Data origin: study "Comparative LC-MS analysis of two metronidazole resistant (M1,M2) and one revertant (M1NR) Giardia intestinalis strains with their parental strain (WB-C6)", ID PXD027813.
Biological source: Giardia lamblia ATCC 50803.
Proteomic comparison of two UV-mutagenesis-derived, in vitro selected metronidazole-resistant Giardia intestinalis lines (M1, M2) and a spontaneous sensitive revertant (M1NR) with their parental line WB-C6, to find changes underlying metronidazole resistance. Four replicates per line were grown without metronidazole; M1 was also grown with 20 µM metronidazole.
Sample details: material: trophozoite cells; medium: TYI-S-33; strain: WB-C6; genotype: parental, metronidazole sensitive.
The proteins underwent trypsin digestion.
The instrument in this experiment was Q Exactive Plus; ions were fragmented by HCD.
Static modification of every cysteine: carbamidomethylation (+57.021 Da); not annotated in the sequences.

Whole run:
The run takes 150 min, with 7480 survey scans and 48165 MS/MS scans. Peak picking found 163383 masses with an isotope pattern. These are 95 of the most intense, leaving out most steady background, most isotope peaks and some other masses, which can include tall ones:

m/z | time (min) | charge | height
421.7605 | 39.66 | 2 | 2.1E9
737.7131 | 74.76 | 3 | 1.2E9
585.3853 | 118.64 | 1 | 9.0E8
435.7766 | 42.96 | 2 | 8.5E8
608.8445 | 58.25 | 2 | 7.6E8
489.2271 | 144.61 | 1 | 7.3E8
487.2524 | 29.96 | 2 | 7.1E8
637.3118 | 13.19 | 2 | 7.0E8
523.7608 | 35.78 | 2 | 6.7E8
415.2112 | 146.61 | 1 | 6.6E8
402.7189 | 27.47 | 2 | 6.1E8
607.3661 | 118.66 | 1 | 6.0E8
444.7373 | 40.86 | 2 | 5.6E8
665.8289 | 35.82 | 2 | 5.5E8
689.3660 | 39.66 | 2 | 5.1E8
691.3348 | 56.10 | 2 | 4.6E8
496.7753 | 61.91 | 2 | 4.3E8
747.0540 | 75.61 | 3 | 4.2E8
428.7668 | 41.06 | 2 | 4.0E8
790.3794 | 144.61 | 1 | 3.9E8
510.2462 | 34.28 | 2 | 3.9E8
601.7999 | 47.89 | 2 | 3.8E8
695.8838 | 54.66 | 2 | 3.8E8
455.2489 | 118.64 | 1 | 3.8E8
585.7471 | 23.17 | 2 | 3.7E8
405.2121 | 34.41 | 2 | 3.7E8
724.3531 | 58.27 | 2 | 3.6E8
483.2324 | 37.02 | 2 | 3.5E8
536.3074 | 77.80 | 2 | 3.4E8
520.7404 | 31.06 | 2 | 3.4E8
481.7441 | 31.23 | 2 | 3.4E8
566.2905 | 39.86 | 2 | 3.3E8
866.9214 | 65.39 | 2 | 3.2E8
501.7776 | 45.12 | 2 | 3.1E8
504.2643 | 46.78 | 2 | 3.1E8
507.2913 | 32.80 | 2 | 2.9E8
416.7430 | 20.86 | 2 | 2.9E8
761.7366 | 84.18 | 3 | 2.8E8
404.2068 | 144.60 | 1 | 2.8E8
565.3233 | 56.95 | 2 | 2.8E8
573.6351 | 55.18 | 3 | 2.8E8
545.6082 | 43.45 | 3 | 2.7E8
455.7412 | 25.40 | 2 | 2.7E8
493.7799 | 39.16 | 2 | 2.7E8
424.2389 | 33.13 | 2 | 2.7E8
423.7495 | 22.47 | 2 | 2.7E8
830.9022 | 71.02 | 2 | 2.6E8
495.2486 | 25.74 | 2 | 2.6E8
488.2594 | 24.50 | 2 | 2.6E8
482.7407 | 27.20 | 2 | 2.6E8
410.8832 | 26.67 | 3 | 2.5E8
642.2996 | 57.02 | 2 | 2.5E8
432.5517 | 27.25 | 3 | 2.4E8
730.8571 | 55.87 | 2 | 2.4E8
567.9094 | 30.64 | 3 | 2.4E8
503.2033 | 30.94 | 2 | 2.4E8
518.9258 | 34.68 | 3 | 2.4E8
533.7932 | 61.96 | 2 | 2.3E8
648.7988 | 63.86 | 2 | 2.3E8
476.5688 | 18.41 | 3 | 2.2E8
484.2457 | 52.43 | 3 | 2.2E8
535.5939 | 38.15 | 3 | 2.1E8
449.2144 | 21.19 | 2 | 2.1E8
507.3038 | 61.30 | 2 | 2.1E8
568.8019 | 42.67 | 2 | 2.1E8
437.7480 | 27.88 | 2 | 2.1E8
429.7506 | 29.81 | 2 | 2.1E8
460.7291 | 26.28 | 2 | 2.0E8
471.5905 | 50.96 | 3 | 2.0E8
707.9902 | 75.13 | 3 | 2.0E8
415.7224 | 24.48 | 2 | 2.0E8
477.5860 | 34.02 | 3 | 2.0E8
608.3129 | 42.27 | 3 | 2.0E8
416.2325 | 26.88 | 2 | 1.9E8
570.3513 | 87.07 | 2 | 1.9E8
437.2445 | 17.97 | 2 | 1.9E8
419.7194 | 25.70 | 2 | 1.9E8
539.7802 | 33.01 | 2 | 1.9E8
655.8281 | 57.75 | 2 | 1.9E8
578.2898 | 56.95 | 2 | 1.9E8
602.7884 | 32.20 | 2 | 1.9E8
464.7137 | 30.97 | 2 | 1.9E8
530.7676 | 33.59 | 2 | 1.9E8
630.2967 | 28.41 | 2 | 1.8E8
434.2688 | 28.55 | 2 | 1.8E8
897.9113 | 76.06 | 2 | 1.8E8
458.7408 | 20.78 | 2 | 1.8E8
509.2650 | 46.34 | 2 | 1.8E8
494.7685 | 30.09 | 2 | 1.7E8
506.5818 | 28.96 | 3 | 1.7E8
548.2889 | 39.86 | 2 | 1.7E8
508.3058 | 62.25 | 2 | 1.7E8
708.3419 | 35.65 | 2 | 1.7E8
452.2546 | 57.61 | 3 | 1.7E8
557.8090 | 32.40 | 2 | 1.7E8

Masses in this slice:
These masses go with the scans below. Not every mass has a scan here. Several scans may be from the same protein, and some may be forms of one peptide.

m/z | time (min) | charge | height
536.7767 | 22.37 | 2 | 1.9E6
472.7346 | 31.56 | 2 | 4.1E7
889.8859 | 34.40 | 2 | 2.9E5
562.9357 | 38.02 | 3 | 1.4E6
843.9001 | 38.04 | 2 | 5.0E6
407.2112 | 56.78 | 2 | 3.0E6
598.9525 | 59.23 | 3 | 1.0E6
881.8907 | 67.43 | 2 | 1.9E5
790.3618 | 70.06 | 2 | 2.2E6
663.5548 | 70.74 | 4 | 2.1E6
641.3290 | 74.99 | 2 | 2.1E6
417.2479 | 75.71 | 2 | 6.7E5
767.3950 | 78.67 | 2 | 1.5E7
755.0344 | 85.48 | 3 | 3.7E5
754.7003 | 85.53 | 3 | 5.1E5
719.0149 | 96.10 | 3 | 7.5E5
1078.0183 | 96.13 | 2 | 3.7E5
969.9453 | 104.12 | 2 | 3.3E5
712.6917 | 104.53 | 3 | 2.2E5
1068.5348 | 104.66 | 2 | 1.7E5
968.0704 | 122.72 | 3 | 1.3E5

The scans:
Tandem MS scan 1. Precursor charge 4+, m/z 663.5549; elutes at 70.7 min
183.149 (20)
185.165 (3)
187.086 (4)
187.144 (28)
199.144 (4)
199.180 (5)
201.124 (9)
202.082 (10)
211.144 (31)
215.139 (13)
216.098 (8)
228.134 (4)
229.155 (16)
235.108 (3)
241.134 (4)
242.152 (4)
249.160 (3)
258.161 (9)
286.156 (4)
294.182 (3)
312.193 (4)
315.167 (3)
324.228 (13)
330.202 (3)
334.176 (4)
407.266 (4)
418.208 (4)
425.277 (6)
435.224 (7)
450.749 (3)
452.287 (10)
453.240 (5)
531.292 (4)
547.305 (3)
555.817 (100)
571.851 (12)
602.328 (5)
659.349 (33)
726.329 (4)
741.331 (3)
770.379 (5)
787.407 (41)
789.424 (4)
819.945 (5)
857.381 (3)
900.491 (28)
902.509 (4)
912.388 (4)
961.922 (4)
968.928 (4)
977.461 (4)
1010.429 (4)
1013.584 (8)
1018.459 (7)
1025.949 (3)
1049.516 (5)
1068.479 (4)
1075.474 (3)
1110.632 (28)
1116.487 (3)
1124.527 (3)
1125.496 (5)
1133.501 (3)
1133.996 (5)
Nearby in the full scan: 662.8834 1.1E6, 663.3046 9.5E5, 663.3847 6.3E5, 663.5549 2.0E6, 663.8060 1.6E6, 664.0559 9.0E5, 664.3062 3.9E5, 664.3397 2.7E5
Potential peptides: no peptide assigned
A peptide near this m/z would explain some peaks: TLPLIQGAINER [z=2] - b(2) 215.139, b(3) 312.193, y(3) 418.208, b(4) 425.277, y(4) 531.292, y(5) 602.328, y(6) 659.349, y(7) 787.407, y(8) 900.491, y(10) 1110.632

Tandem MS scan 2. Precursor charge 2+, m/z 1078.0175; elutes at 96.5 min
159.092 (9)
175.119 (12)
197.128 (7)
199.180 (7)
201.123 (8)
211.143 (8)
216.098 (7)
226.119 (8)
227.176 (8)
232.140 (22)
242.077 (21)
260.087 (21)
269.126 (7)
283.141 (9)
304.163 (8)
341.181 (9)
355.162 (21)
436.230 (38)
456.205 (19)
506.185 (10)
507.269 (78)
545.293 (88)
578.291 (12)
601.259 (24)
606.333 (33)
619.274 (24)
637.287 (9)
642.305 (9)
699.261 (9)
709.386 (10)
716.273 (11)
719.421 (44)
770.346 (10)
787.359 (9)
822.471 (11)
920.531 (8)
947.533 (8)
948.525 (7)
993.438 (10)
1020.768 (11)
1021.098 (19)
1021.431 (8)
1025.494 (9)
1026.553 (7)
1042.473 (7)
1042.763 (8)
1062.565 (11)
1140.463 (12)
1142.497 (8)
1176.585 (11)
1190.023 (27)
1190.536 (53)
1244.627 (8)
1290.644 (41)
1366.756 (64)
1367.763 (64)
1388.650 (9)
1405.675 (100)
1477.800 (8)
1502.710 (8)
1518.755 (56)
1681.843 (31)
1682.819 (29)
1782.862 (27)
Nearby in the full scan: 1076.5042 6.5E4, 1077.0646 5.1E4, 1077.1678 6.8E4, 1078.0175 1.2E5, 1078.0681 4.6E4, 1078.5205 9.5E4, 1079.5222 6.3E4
Potential peptides:
- DGSITYIDNNDEVLVAGFGR (confidence 0.99)
Source protein: Ribosomal protein S23 (GL50803_0014699, A8BS96)
Peak identities:
  175.119 y(1)
  201.123 internal SI
  232.140 y(2)
  242.077 b(3)-H2O
  260.087 b(3)
  355.162 b(4)-H2O
  436.230 y(4)
  456.205 b(5)-H2O
  507.269 y(5)
  606.333 y(6)
  619.274 b(6)-H2O
  637.287 b(6)
  719.421 y(7)
  947.533 y(9)
  1062.565 y(10)
  1176.585 y(11)
  1290.644 y(12)
  1388.650 y(13)-NH3
  1405.675 y(13)
  1518.755 y(14)
  1681.843 y(15)
  1782.862 y(16)

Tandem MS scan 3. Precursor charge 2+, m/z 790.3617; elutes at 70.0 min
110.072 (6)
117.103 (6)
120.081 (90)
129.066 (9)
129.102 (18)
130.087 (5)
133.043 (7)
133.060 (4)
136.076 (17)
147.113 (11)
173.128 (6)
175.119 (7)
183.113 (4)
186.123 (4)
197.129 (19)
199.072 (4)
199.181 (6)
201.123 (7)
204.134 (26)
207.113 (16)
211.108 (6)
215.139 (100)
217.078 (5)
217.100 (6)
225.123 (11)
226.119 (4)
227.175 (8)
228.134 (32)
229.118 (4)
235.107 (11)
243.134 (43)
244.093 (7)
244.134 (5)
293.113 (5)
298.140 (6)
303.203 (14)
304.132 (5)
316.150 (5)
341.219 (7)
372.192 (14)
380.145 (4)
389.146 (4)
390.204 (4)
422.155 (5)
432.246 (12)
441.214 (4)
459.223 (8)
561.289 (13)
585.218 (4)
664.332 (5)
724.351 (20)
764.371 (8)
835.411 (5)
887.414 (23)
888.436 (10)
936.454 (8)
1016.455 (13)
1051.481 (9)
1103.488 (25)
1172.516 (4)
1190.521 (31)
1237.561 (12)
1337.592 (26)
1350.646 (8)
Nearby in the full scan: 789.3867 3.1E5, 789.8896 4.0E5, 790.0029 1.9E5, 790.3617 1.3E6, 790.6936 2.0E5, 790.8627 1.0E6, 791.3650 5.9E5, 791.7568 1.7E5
Potential peptides:
- EIFSSEYYEEVGK (confidence 0.99)
Source protein: Thioredoxin family protein (GL50803_009045, A8BXY7)
Peak identities:
  120.081 imm F
  129.102 y(1)-H2O
  130.087 y(1)-NH3
  136.076 imm Y
  147.113 y(1)
  186.123 y(2)-H2O
  201.123 internal EV-CO
  204.134 y(2)
  207.113 internal FS-CO
  211.108 internal EV-H2O
  215.139 a(2)
  225.123 b(2)-H2O
  229.118 internal EV
  235.107 internal FS
  243.134 b(2)
  293.113 internal EY
  303.203 y(3)
  372.192 b(3)-H2O
  380.145 internal SEY
  390.204 b(3)
  422.155 internal YEE
  432.246 y(4)
  459.223 b(4)-H2O
  561.289 y(5)
  585.218 internal EYYE
  724.351 y(6)
  887.414 y(7)
  1016.455 y(8)
  1103.488 y(9)
  1172.516 y(10)-H2O
  1190.521 y(10)
  1337.592 y(11)
Another precursor seems to contribute: VQIWDTAGQEQFR [z=2] - y(1) 175.119, b(2) 228.134, b(3) 341.219, y(6) 764.371, y(7) 835.411, y(8) 936.454, y(9) 1051.481, y(10) 1237.561, y(11) 1350.646

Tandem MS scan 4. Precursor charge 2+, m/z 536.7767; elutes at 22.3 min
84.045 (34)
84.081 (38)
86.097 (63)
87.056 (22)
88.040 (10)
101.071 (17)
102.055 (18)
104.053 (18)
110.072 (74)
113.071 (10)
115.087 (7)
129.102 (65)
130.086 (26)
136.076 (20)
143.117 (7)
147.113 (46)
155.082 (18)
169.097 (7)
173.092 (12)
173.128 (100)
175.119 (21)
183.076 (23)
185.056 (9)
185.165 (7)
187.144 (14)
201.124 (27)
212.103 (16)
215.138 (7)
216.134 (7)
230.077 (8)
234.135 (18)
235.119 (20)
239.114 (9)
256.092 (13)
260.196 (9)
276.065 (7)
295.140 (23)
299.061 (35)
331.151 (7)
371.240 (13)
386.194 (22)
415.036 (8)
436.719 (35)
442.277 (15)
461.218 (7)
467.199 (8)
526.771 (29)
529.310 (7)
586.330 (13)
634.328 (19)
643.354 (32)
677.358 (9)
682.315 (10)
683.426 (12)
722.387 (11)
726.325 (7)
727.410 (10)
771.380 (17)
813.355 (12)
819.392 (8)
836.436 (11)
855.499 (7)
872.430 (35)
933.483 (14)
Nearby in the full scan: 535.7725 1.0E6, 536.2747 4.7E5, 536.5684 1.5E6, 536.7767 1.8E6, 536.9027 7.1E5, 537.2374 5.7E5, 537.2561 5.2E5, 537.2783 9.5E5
Potential peptides:
- SITHNEMLK (confidence 0.99)
Source protein: Thioredoxin family protein (GL50803_009045, A8BXY7)
Peak identities:
  84.045 imm E-H2O
  84.081 imm K-NH3
  86.097 imm L/I
  87.056 imm N
  102.055 imm E
  104.053 imm M
  110.072 imm H
  129.102 y(1)-H2O
  130.086 y(1)-NH3
  147.113 y(1)
  173.128 a(2)
  187.144 internal IT-CO
  201.124 b(2)
  215.138 internal IT
  239.114 internal TH
  260.196 y(2)
  386.194 y(6)²⁺
  436.719 y(7)²⁺
  634.328 y(5)
  682.315 b(6)
  771.380 y(6)
  813.355 b(7)
  872.430 y(7)

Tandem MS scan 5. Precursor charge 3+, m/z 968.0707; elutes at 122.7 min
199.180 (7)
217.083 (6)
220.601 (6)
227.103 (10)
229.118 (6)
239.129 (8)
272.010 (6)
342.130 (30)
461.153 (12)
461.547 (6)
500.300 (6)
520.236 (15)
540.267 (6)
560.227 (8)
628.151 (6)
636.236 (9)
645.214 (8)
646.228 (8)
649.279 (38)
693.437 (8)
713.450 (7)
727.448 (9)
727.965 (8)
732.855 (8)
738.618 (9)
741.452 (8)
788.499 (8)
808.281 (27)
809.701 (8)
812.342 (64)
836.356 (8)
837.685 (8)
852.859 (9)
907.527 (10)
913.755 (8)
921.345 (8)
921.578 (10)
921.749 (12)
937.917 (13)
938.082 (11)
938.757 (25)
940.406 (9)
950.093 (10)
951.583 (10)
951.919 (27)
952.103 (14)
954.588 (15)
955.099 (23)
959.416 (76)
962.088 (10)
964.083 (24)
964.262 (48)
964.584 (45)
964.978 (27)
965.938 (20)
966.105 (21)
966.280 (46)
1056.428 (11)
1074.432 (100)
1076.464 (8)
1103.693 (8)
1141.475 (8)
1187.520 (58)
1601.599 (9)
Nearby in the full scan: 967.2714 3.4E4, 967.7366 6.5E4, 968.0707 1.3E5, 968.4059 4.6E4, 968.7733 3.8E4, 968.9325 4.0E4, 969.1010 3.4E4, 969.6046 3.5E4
Potential peptides:
- GDPEDMYSFVSEEDLLDFYEETDR isolated at M+1 (confidence 0.90)
Source protein: Thioredoxin family protein (GL50803_009045, A8BXY7)
Peak identities:
  342.130 internal DPE
  461.153 internal SEED
  520.236 y(4)
  636.236 internal PEDMY
  645.214 b(6)
  649.279 y(5)
  808.281 b(7)
  812.342 y(6)
  959.416 y(7)
  1056.428 y(8)-H2O
  1074.432 y(8)
  1187.520 y(9)
  1601.599 b(14)

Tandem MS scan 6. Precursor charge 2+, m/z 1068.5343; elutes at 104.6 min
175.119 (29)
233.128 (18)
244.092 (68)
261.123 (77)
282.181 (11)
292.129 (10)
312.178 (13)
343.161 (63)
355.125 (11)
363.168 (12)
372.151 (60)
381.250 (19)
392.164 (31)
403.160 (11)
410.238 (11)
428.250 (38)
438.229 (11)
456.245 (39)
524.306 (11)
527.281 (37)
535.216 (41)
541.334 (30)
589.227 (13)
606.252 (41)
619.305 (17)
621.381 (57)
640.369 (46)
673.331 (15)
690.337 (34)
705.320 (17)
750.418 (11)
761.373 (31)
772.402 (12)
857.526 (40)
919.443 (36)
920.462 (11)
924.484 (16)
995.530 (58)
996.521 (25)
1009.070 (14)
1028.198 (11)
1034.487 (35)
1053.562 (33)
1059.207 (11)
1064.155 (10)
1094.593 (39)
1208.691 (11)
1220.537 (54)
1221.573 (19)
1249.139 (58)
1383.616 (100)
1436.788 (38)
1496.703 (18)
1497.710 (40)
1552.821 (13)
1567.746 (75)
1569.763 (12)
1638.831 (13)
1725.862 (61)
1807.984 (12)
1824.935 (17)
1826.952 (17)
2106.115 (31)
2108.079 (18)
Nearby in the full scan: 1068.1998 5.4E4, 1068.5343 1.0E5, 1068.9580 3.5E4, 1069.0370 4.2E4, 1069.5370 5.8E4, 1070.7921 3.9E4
Potential peptides:
- LGGDLIAIYWDSAAATDQQK (confidence 0.99)
Source protein: Thioredoxin family protein (GL50803_009045, A8BXY7)
Peak identities:
  343.161 b(4)
  372.151 internal DQQ
  428.250 a(5)
  438.229 b(5)-H2O
  456.245 b(5)
  619.305 y(5)
  640.369 b(7)
  690.337 y(6)
  761.373 y(7)
  919.443 y(9)
  1034.487 y(10)
  1220.537 y(11)
  1383.616 y(12)
  1496.703 y(13)
  1567.746 y(14)

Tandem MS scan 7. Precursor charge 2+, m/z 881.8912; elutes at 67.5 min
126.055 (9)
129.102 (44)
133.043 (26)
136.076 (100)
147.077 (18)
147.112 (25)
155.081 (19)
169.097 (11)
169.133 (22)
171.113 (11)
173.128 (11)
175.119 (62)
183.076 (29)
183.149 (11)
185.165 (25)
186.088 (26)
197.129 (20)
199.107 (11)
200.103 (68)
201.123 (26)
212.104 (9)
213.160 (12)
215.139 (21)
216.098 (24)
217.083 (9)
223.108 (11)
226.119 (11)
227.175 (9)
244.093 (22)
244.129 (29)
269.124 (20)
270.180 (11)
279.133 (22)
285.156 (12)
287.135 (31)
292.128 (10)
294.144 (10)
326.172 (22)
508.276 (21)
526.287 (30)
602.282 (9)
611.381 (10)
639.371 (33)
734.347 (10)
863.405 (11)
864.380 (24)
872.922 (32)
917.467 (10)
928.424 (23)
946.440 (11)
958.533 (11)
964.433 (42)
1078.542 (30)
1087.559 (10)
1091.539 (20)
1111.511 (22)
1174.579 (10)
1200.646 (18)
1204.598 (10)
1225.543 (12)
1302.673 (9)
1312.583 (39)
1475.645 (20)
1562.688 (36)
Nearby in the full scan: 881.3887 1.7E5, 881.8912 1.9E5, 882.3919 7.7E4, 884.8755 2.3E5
Potential peptides: no peptide assigned

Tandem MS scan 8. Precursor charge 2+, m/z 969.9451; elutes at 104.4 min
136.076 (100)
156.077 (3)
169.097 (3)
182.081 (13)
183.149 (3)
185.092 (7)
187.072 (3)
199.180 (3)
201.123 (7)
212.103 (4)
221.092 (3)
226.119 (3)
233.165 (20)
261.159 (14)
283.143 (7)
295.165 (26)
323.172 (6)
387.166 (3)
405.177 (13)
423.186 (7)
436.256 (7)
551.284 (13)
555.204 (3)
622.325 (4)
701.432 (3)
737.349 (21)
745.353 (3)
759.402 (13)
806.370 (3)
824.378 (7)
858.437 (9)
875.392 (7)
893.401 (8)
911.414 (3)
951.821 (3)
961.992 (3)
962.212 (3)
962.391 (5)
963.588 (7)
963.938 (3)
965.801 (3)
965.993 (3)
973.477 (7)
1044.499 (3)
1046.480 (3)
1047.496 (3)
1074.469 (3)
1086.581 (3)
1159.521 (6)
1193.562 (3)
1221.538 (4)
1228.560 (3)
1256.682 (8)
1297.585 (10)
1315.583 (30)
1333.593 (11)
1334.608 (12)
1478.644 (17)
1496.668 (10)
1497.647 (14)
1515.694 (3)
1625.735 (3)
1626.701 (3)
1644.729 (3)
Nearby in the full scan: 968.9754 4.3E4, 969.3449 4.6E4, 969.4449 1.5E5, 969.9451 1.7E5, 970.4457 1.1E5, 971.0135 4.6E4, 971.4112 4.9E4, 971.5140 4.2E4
Potential peptides: no confident match

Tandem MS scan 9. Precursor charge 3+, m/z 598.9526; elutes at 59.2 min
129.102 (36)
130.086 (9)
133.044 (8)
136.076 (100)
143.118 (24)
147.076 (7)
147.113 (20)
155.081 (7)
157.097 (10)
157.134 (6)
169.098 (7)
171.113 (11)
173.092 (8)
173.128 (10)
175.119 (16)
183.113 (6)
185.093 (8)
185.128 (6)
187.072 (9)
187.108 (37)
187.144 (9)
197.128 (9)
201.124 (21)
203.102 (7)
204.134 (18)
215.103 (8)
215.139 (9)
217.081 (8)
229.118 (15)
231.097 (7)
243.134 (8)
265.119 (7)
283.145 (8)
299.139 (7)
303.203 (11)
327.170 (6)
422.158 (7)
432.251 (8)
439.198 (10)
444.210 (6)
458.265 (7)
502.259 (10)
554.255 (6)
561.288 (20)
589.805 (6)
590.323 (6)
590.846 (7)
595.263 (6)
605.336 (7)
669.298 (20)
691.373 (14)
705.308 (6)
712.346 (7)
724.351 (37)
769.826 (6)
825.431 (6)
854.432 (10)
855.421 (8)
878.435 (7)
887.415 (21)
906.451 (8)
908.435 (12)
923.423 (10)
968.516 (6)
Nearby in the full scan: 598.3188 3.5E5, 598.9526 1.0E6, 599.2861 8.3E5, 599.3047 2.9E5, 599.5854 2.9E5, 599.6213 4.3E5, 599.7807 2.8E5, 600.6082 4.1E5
Against scan 3, this peptide measures about 215.13 Da heavier. Recurring here: that scan's y(1), y(2), y(3), y(5), y(6) and y(7). Shifted by that mass: scan 3's b(2) to 458.265 (b(4) here), b(3) to 605.336 (b(5) here).
Potential peptides:
- SKEIFSSEYYEEVGK (confidence 0.99)
Source protein: Thioredoxin family protein (GL50803_009045, A8BXY7)
Peak identities:
  129.102 y(1)-H2O
  130.086 y(1)-NH3
  136.076 imm Y
  147.113 y(1)
  157.097 internal VG
  173.092 b(3)²⁺
  187.108 y(2)-NH3
  201.124 internal EV-CO
  204.134 y(2)
  215.139 internal EI-CO
  217.081 internal SE
  229.118 internal EV
  243.134 internal EI
  303.203 y(3)
  327.170 b(3)-H2O
  422.158 internal YEE
  444.210 y(7)²⁺
  458.265 b(4)
  561.288 y(5)
  605.336 b(5)
  669.298 y(11)²⁺
  724.351 y(6)
  887.415 y(7)
  908.435 b(8)

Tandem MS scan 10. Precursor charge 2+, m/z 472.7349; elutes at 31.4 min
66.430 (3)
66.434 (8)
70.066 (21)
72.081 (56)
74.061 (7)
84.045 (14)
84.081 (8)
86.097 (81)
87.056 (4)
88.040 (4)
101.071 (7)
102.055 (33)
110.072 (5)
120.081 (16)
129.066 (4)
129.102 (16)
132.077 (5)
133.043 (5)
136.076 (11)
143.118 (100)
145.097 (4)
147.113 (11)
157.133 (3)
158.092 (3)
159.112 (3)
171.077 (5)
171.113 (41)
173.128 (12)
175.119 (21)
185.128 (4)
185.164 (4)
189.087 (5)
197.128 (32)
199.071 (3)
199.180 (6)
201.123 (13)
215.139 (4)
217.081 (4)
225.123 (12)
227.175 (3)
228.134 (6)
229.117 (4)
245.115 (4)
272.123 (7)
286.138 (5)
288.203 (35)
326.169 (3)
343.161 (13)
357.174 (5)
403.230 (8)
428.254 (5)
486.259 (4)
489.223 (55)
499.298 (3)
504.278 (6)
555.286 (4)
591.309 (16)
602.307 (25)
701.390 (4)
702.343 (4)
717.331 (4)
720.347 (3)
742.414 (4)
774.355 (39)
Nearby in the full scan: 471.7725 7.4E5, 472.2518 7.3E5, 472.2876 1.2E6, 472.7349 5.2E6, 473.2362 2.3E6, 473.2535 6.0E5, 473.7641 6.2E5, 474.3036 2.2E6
Potential peptides:
- AVGDIPGCR (confidence 0.99)
Source protein: Ribosomal protein S23 (GL50803_0014699, A8BS96)
Peak identities:
  70.066 imm P
  72.081 imm V
  86.097 imm L/I
  88.040 imm D
  133.043 imm C(cam)
  143.118 a(2)
  158.092 y(1)-NH3
  171.113 b(2)
  175.119 y(1)
  201.123 internal DI-CO
  228.134 b(3)
  229.117 internal DI
  245.115 y(4)²⁺
  272.123 internal VGD
  286.138 internal GDI
  326.169 internal DIP
  343.161 b(4)
  489.223 y(4)
  602.307 y(5)
  717.331 y(6)
  774.355 y(7)

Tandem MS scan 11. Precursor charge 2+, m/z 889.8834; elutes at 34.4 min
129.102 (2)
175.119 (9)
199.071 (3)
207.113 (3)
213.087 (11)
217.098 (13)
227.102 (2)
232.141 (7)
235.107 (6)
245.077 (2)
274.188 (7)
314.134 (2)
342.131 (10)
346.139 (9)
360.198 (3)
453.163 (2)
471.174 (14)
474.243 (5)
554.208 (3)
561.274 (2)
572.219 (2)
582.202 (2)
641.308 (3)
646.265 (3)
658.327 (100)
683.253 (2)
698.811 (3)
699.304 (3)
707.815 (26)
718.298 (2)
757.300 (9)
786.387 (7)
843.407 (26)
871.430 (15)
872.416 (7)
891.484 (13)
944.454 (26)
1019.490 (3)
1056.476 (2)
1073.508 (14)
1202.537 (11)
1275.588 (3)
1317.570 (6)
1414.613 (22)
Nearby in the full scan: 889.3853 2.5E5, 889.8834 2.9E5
Potential peptides:
- FSEPDEETGQPSNQGR isolated at M+1 (confidence 0.99)
Source protein: ATP-dependent RNA helicase (GL50803_0013220, A8BFI5)
Peak identities:
  175.119 y(1)
  207.113 a(2)
  213.087 internal PD
  217.098 b(2)-H2O
  227.102 internal EP
  232.141 y(2)
  235.107 b(2)
  245.077 internal DE
  314.134 internal SEP
  342.131 internal EPD
  346.139 b(3)-H2O
  360.198 y(3)
  471.174 internal EPDE
  474.243 y(4)
  561.274 y(5)
  572.219 internal PDEET
  641.308 y(6)-NH3
  658.327 y(6)
  698.811 y(13)-H2O²⁺
  699.304 y(13)-NH3²⁺
  707.815 y(13)²⁺
  786.387 y(7)
  843.407 y(8)
  944.454 y(9)
  1056.476 y(10)-NH3
  1073.508 y(10)
  1202.537 y(11)
  1317.570 y(12)
  1414.613 y(13)

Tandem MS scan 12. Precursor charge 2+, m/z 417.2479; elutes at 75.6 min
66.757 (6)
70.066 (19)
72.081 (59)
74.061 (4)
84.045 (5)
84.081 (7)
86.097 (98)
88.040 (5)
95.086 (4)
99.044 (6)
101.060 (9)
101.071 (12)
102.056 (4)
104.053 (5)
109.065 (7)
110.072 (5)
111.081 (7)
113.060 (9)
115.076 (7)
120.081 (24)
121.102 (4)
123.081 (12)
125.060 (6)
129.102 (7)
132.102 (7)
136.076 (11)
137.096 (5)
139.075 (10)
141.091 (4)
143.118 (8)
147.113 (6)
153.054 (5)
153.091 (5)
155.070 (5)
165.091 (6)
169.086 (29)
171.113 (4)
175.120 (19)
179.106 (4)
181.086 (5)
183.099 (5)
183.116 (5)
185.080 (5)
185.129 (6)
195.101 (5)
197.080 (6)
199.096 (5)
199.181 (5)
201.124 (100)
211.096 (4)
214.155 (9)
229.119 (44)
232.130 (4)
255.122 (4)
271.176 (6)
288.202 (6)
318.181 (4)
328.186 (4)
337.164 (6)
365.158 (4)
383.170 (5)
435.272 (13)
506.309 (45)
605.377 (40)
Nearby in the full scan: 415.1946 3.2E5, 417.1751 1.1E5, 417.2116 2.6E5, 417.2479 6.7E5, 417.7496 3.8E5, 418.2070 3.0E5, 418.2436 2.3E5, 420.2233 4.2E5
Potential peptides:
- DLVAFIR (confidence 0.99)
Source protein: Uncharacterized protein (GL50803_0087577, D3KI75)
Peak identities:
  72.081 imm V
  86.097 imm L/I
  88.040 a(1)
  120.081 imm F
  143.118 internal VA-CO
  171.113 internal VA
  175.120 y(1)
  201.124 a(2)
  229.119 b(2)
  271.176 y(2)-NH3
  288.202 y(2)
  318.181 internal VAF
  328.186 b(3)
  435.272 y(3)
  506.309 y(4)
  605.377 y(5)

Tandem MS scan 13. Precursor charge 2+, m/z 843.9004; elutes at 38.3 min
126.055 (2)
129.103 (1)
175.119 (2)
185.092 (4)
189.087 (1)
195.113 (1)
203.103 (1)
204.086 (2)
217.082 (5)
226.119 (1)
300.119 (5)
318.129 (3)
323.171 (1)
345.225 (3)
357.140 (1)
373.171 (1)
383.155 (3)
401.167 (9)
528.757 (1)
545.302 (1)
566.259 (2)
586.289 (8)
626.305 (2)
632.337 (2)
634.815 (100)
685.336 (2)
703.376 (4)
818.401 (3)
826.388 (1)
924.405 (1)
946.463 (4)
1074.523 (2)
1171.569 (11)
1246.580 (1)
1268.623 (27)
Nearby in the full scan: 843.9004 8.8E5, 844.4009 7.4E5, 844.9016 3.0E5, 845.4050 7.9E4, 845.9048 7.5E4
Potential peptides:
- TDTTPPQQDASAEGLR (confidence 0.99)
Source protein: Thioredoxin family protein (GL50803_009045, A8BXY7)
Peak identities:
  175.119 y(1)
  185.092 internal TT-H2O
  189.087 a(2)
  195.113 internal PP
  203.103 internal TT
  217.082 b(2)
  226.119 internal PQ
  300.119 b(3)-H2O
  318.129 b(3)
  323.171 internal PPQ
  345.225 y(3)
  401.167 b(4)-H2O
  528.757 y(10)-H2O²⁺
  545.302 y(5)
  566.259 internal PPQQD
  586.289 y(11)²⁺
  626.305 y(12)-NH3²⁺
  632.337 y(6)
  634.815 y(12)²⁺
  685.336 y(13)²⁺
  703.376 y(7)
  818.401 y(8)
  946.463 y(9)
  1074.523 y(10)
  1171.569 y(11)
  1268.623 y(12)

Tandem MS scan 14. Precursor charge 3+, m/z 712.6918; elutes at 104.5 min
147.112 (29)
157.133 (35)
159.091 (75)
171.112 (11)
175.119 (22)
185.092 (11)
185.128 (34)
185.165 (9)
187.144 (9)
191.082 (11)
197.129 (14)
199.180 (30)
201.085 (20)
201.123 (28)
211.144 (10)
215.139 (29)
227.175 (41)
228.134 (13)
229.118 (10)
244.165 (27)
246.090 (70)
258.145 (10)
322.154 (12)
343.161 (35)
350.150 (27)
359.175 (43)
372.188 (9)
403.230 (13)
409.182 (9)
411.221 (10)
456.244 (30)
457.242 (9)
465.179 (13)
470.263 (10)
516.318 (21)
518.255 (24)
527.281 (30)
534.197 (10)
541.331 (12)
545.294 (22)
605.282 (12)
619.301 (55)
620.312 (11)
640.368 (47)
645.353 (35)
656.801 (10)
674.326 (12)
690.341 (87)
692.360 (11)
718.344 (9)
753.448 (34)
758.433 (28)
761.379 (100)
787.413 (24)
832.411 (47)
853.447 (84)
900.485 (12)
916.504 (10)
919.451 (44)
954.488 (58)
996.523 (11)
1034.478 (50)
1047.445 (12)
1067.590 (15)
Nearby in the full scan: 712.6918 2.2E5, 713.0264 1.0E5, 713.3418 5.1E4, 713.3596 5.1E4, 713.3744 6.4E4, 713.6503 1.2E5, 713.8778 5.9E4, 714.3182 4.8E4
Same neutral mass as scan 6, in a different charge state and at about the same time. Shared peaks include scan 6's b(4), b(5), b(7), y(5), y(6), y(7), y(9) and y(10).
Potential peptides:
- LGGDLIAIYWDSAAATDQQK (confidence 0.99)
Source protein: Thioredoxin family protein (GL50803_009045, A8BXY7)
Peak identities:
  147.112 y(1)
  157.133 internal IA-CO
  159.091 imm W
  171.112 b(2)
  185.128 internal IA
  199.180 internal LI-CO
  201.123 internal DL-CO
  227.175 internal LI
  228.134 b(3)
  229.118 internal DL
  258.145 y(2)-NH3
  322.154 internal YW-CO
  343.161 b(4)
  350.150 internal YW
  372.188 y(7)-H2O²⁺
  403.230 y(3)
  456.244 b(5)
  465.179 internal YWD
  518.255 y(4)
  619.301 y(5)
  640.368 b(7)
  690.341 y(6)
  753.448 b(8)
  761.379 y(7)
  832.411 y(8)
  916.504 b(9)
  919.451 y(9)
  1034.478 y(10)

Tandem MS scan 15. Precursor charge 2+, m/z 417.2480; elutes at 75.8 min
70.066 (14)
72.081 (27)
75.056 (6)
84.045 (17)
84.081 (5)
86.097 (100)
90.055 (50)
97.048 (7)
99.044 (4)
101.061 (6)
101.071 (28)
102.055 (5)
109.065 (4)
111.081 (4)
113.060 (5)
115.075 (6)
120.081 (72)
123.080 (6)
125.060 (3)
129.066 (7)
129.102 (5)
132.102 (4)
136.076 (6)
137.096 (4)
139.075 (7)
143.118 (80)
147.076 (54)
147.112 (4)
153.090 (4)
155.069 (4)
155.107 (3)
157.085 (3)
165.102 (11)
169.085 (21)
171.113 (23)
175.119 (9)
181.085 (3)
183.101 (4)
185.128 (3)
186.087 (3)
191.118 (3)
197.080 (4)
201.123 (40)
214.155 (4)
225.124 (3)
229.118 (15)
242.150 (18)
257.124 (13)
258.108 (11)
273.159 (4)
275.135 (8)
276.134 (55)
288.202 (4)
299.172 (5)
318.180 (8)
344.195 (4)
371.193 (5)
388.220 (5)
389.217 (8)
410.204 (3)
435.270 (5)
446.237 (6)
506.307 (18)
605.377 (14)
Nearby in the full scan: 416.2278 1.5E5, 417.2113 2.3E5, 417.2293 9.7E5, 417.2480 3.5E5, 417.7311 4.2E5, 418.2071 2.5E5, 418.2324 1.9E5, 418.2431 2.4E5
Same precursor as scan 12 and at about the same time. The peaks in common include that scan's b(2), y(1), y(2), y(3), y(4) and y(5).
Potential peptides:
- DLVAFIR (confidence 0.98)
Source protein: Uncharacterized protein (GL50803_0087577, D3KI75)
Peak identities:
  72.081 imm V
  86.097 imm L/I
  120.081 imm F
  175.119 y(1)
  201.123 a(2)
  229.118 b(2)
  288.202 y(2)
  318.180 internal VAF
  435.270 y(3)
  506.307 y(4)
  605.377 y(5)

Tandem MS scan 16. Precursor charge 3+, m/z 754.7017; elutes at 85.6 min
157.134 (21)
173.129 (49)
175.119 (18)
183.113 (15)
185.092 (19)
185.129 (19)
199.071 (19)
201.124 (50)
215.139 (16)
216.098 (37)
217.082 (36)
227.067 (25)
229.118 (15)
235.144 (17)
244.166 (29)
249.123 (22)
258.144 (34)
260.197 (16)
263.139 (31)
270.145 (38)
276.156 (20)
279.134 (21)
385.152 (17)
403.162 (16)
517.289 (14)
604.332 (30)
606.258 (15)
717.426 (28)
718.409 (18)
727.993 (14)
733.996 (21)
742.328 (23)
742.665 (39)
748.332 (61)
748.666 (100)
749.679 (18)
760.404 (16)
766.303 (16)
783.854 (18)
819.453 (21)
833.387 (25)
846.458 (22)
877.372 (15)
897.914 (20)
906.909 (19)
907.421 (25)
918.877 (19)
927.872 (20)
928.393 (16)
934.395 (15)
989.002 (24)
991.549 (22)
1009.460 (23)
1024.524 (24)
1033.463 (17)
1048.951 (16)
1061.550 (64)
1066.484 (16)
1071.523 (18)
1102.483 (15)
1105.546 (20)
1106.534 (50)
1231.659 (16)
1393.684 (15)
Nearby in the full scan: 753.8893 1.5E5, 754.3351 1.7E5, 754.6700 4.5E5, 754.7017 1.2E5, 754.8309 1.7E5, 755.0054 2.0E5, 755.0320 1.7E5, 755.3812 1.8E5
Potential peptides:
- EFTNNPEAQAVSQELSEQIK (confidence 0.90)
Source protein: ATP-dependent RNA helicase (GL50803_0013220, A8BFI5)
Peak identities:
  249.123 a(2)
  260.197 y(2)
  604.332 y(5)
  606.258 b(5)
  717.426 y(6)
  846.458 y(7)
  1061.550 y(9)
  1102.483 b(10)
  1231.659 y(11)

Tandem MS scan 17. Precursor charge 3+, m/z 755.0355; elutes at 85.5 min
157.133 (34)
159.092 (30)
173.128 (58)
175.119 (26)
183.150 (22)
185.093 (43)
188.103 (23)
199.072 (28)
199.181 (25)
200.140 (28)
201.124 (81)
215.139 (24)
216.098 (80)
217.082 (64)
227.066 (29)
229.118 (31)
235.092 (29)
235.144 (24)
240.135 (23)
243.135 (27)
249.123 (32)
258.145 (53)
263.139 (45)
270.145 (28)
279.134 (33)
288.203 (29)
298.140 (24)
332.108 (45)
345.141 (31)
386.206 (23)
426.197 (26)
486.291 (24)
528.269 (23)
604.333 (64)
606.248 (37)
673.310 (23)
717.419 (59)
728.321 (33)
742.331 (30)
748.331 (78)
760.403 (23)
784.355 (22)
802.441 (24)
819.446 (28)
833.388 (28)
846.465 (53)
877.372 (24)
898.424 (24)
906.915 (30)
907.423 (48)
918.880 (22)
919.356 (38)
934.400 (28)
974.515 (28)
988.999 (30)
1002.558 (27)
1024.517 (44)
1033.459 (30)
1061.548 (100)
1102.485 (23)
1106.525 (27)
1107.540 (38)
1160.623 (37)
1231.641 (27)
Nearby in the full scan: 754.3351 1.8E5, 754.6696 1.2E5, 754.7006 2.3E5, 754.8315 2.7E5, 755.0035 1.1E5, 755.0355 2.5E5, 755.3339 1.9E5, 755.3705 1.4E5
Potential peptides:
- EFTNNPEAQAVSQELSEQIK isolated at M+1 (confidence 0.90)
Source protein: ATP-dependent RNA helicase (GL50803_0013220, A8BFI5)
Peak identities:
  240.135 internal AVS-H2O
  249.123 a(2)
  258.145 internal AVS
  298.140 internal PEA
  345.141 internal SQE
  386.206 internal QAVS
  426.197 internal PEAQ
  604.333 y(5)
  606.248 b(5)
  717.419 y(6)
  846.465 y(7)
  974.515 y(8)
  1061.548 y(9)
  1102.485 b(10)
  1160.623 y(10)
  1231.641 y(11)

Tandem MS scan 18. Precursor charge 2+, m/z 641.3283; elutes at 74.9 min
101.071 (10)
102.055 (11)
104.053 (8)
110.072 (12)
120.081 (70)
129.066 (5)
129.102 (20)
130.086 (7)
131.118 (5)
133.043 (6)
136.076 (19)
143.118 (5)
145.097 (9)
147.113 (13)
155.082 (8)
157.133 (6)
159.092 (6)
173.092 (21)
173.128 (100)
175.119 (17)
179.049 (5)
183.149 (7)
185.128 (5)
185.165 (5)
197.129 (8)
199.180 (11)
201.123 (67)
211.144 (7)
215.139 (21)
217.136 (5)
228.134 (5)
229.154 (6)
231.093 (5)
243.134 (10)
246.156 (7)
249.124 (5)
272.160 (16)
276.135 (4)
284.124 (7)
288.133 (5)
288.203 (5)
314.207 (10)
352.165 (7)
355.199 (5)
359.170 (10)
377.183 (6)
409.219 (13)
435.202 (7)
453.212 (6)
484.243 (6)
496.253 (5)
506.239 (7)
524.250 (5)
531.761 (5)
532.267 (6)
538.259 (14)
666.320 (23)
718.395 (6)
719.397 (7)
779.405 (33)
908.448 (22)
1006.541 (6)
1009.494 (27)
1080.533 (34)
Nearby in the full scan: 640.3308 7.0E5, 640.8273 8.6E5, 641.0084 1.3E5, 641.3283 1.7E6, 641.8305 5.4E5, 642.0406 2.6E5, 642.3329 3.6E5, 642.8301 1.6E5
Potential peptides:
- SLATELQEYAR isolated at M+1 (confidence 0.90)
Peak identities:
  101.071 imm Q
  102.055 imm E
  136.076 imm Y
  145.097 internal AT-CO
  155.082 internal AT-H2O
  157.133 internal LA-CO
  173.092 internal AT
  173.128 a(2)
  175.119 y(1)
  185.128 internal LA
  201.123 b(2)
  215.139 internal EL-CO
  243.134 internal EL
  246.156 y(2)
  272.160 b(3)
  355.199 b(4)-H2O
  409.219 y(3)
  484.243 b(5)-H2O
  531.761 y(9)-H2O²⁺
  532.267 y(9)-H2O²⁺+i
  538.259 y(4)
  666.320 y(5)
  779.405 y(6)
  908.448 y(7)
  1009.494 y(8)
  1080.533 y(9)

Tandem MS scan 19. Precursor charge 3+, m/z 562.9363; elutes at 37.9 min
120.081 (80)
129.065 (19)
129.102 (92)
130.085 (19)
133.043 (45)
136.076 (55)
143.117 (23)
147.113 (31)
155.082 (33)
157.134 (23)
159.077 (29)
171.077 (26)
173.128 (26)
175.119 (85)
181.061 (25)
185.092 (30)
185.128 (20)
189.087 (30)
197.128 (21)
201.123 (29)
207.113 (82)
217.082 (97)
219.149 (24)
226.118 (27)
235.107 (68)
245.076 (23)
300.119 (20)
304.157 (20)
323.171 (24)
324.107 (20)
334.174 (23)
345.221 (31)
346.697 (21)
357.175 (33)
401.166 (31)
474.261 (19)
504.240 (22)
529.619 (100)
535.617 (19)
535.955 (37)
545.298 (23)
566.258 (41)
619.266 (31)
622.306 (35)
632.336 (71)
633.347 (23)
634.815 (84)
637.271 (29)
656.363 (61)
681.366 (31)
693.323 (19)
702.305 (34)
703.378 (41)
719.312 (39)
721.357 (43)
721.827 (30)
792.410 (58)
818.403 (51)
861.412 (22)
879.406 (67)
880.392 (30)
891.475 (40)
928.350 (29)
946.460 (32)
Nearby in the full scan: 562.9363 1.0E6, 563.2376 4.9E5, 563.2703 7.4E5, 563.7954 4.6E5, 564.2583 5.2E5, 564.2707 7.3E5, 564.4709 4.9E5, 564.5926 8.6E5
Same neutral mass as scan 13, at another charge and at about the same time. The peaks in common include scan 13's y(1), y(3), y(5), y(6), y(7), y(8), y(9) and y(12)²⁺.
Potential peptides:
- TDTTPPQQDASAEGLR (confidence 0.99)
Source protein: Thioredoxin family protein (GL50803_009045, A8BXY7)
Peak identities:
  175.119 y(1)
  189.087 a(2)
  217.082 b(2)
  300.119 b(3)-H2O
  323.171 internal PPQ
  345.221 y(3)
  401.166 b(4)-H2O
  545.298 y(5)
  566.258 internal PPQQD
  632.336 y(6)
  634.815 y(12)²⁺
  703.378 y(7)
  818.403 y(8)
  946.460 y(9)

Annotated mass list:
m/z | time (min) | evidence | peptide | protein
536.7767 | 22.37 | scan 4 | SITHNEMLK | Thioredoxin family protein (A8BXY7)
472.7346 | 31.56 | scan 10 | AVGDIPGCR | Ribosomal protein S23 (A8BS96)
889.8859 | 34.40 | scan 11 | FSEPDEETGQPSNQGR isolated at M+1 | ATP-dependent RNA helicase (A8BFI5)
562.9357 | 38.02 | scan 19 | TDTTPPQQDASAEGLR | Thioredoxin family protein (A8BXY7)
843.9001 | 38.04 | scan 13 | TDTTPPQQDASAEGLR | Thioredoxin family protein (A8BXY7)
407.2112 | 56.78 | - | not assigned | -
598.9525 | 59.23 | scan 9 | SKEIFSSEYYEEVGK | Thioredoxin family protein (A8BXY7)
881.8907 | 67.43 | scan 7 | not assigned | -
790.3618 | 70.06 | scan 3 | EIFSSEYYEEVGK | Thioredoxin family protein (A8BXY7)
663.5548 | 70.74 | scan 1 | not assigned | -
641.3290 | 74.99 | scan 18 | SLATELQEYAR isolated at M+1 | -
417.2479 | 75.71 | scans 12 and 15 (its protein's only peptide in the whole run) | DLVAFIR | Uncharacterized protein (D3KI75) (rests on one peptide)
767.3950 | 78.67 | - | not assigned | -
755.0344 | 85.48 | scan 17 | EFTNNPEAQAVSQELSEQIK isolated at M+1 | ATP-dependent RNA helicase (A8BFI5)
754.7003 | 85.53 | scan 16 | EFTNNPEAQAVSQELSEQIK | ATP-dependent RNA helicase (A8BFI5)
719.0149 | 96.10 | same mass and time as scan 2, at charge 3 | DGSITYIDNNDEVLVAGFGR | Ribosomal protein S23 (A8BS96)
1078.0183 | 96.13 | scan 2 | DGSITYIDNNDEVLVAGFGR | Ribosomal protein S23 (A8BS96)
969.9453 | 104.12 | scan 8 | not assigned | -
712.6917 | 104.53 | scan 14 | LGGDLIAIYWDSAAATDQQK | Thioredoxin family protein (A8BXY7)
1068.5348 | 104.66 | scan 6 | LGGDLIAIYWDSAAATDQQK | Thioredoxin family protein (A8BXY7)
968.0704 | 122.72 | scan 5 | GDPEDMYSFVSEEDLLDFYEETDR isolated at M+1 | Thioredoxin family protein (A8BXY7)

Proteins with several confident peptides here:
- Scans 2 and 10: 2 peptides of Ribosomal protein S23 (GL50803_0014699, A8BS96). These scans cover residues 88-107 and 111-119 of its 143 residues.
- Scans 3, 4, 5, 6, 9, 13, 14 and 19: 6 peptides of Thioredoxin family protein (GL50803_009045, A8BXY7). These scans cover residues 16-60, 139-162 and 267-281 of its 324 residues.
- Scans 11, 16 and 17: 2 peptides of ATP-dependent RNA helicase (GL50803_0013220, A8BFI5). These scans cover residues 323-338 and 632-651 of its 756 residues.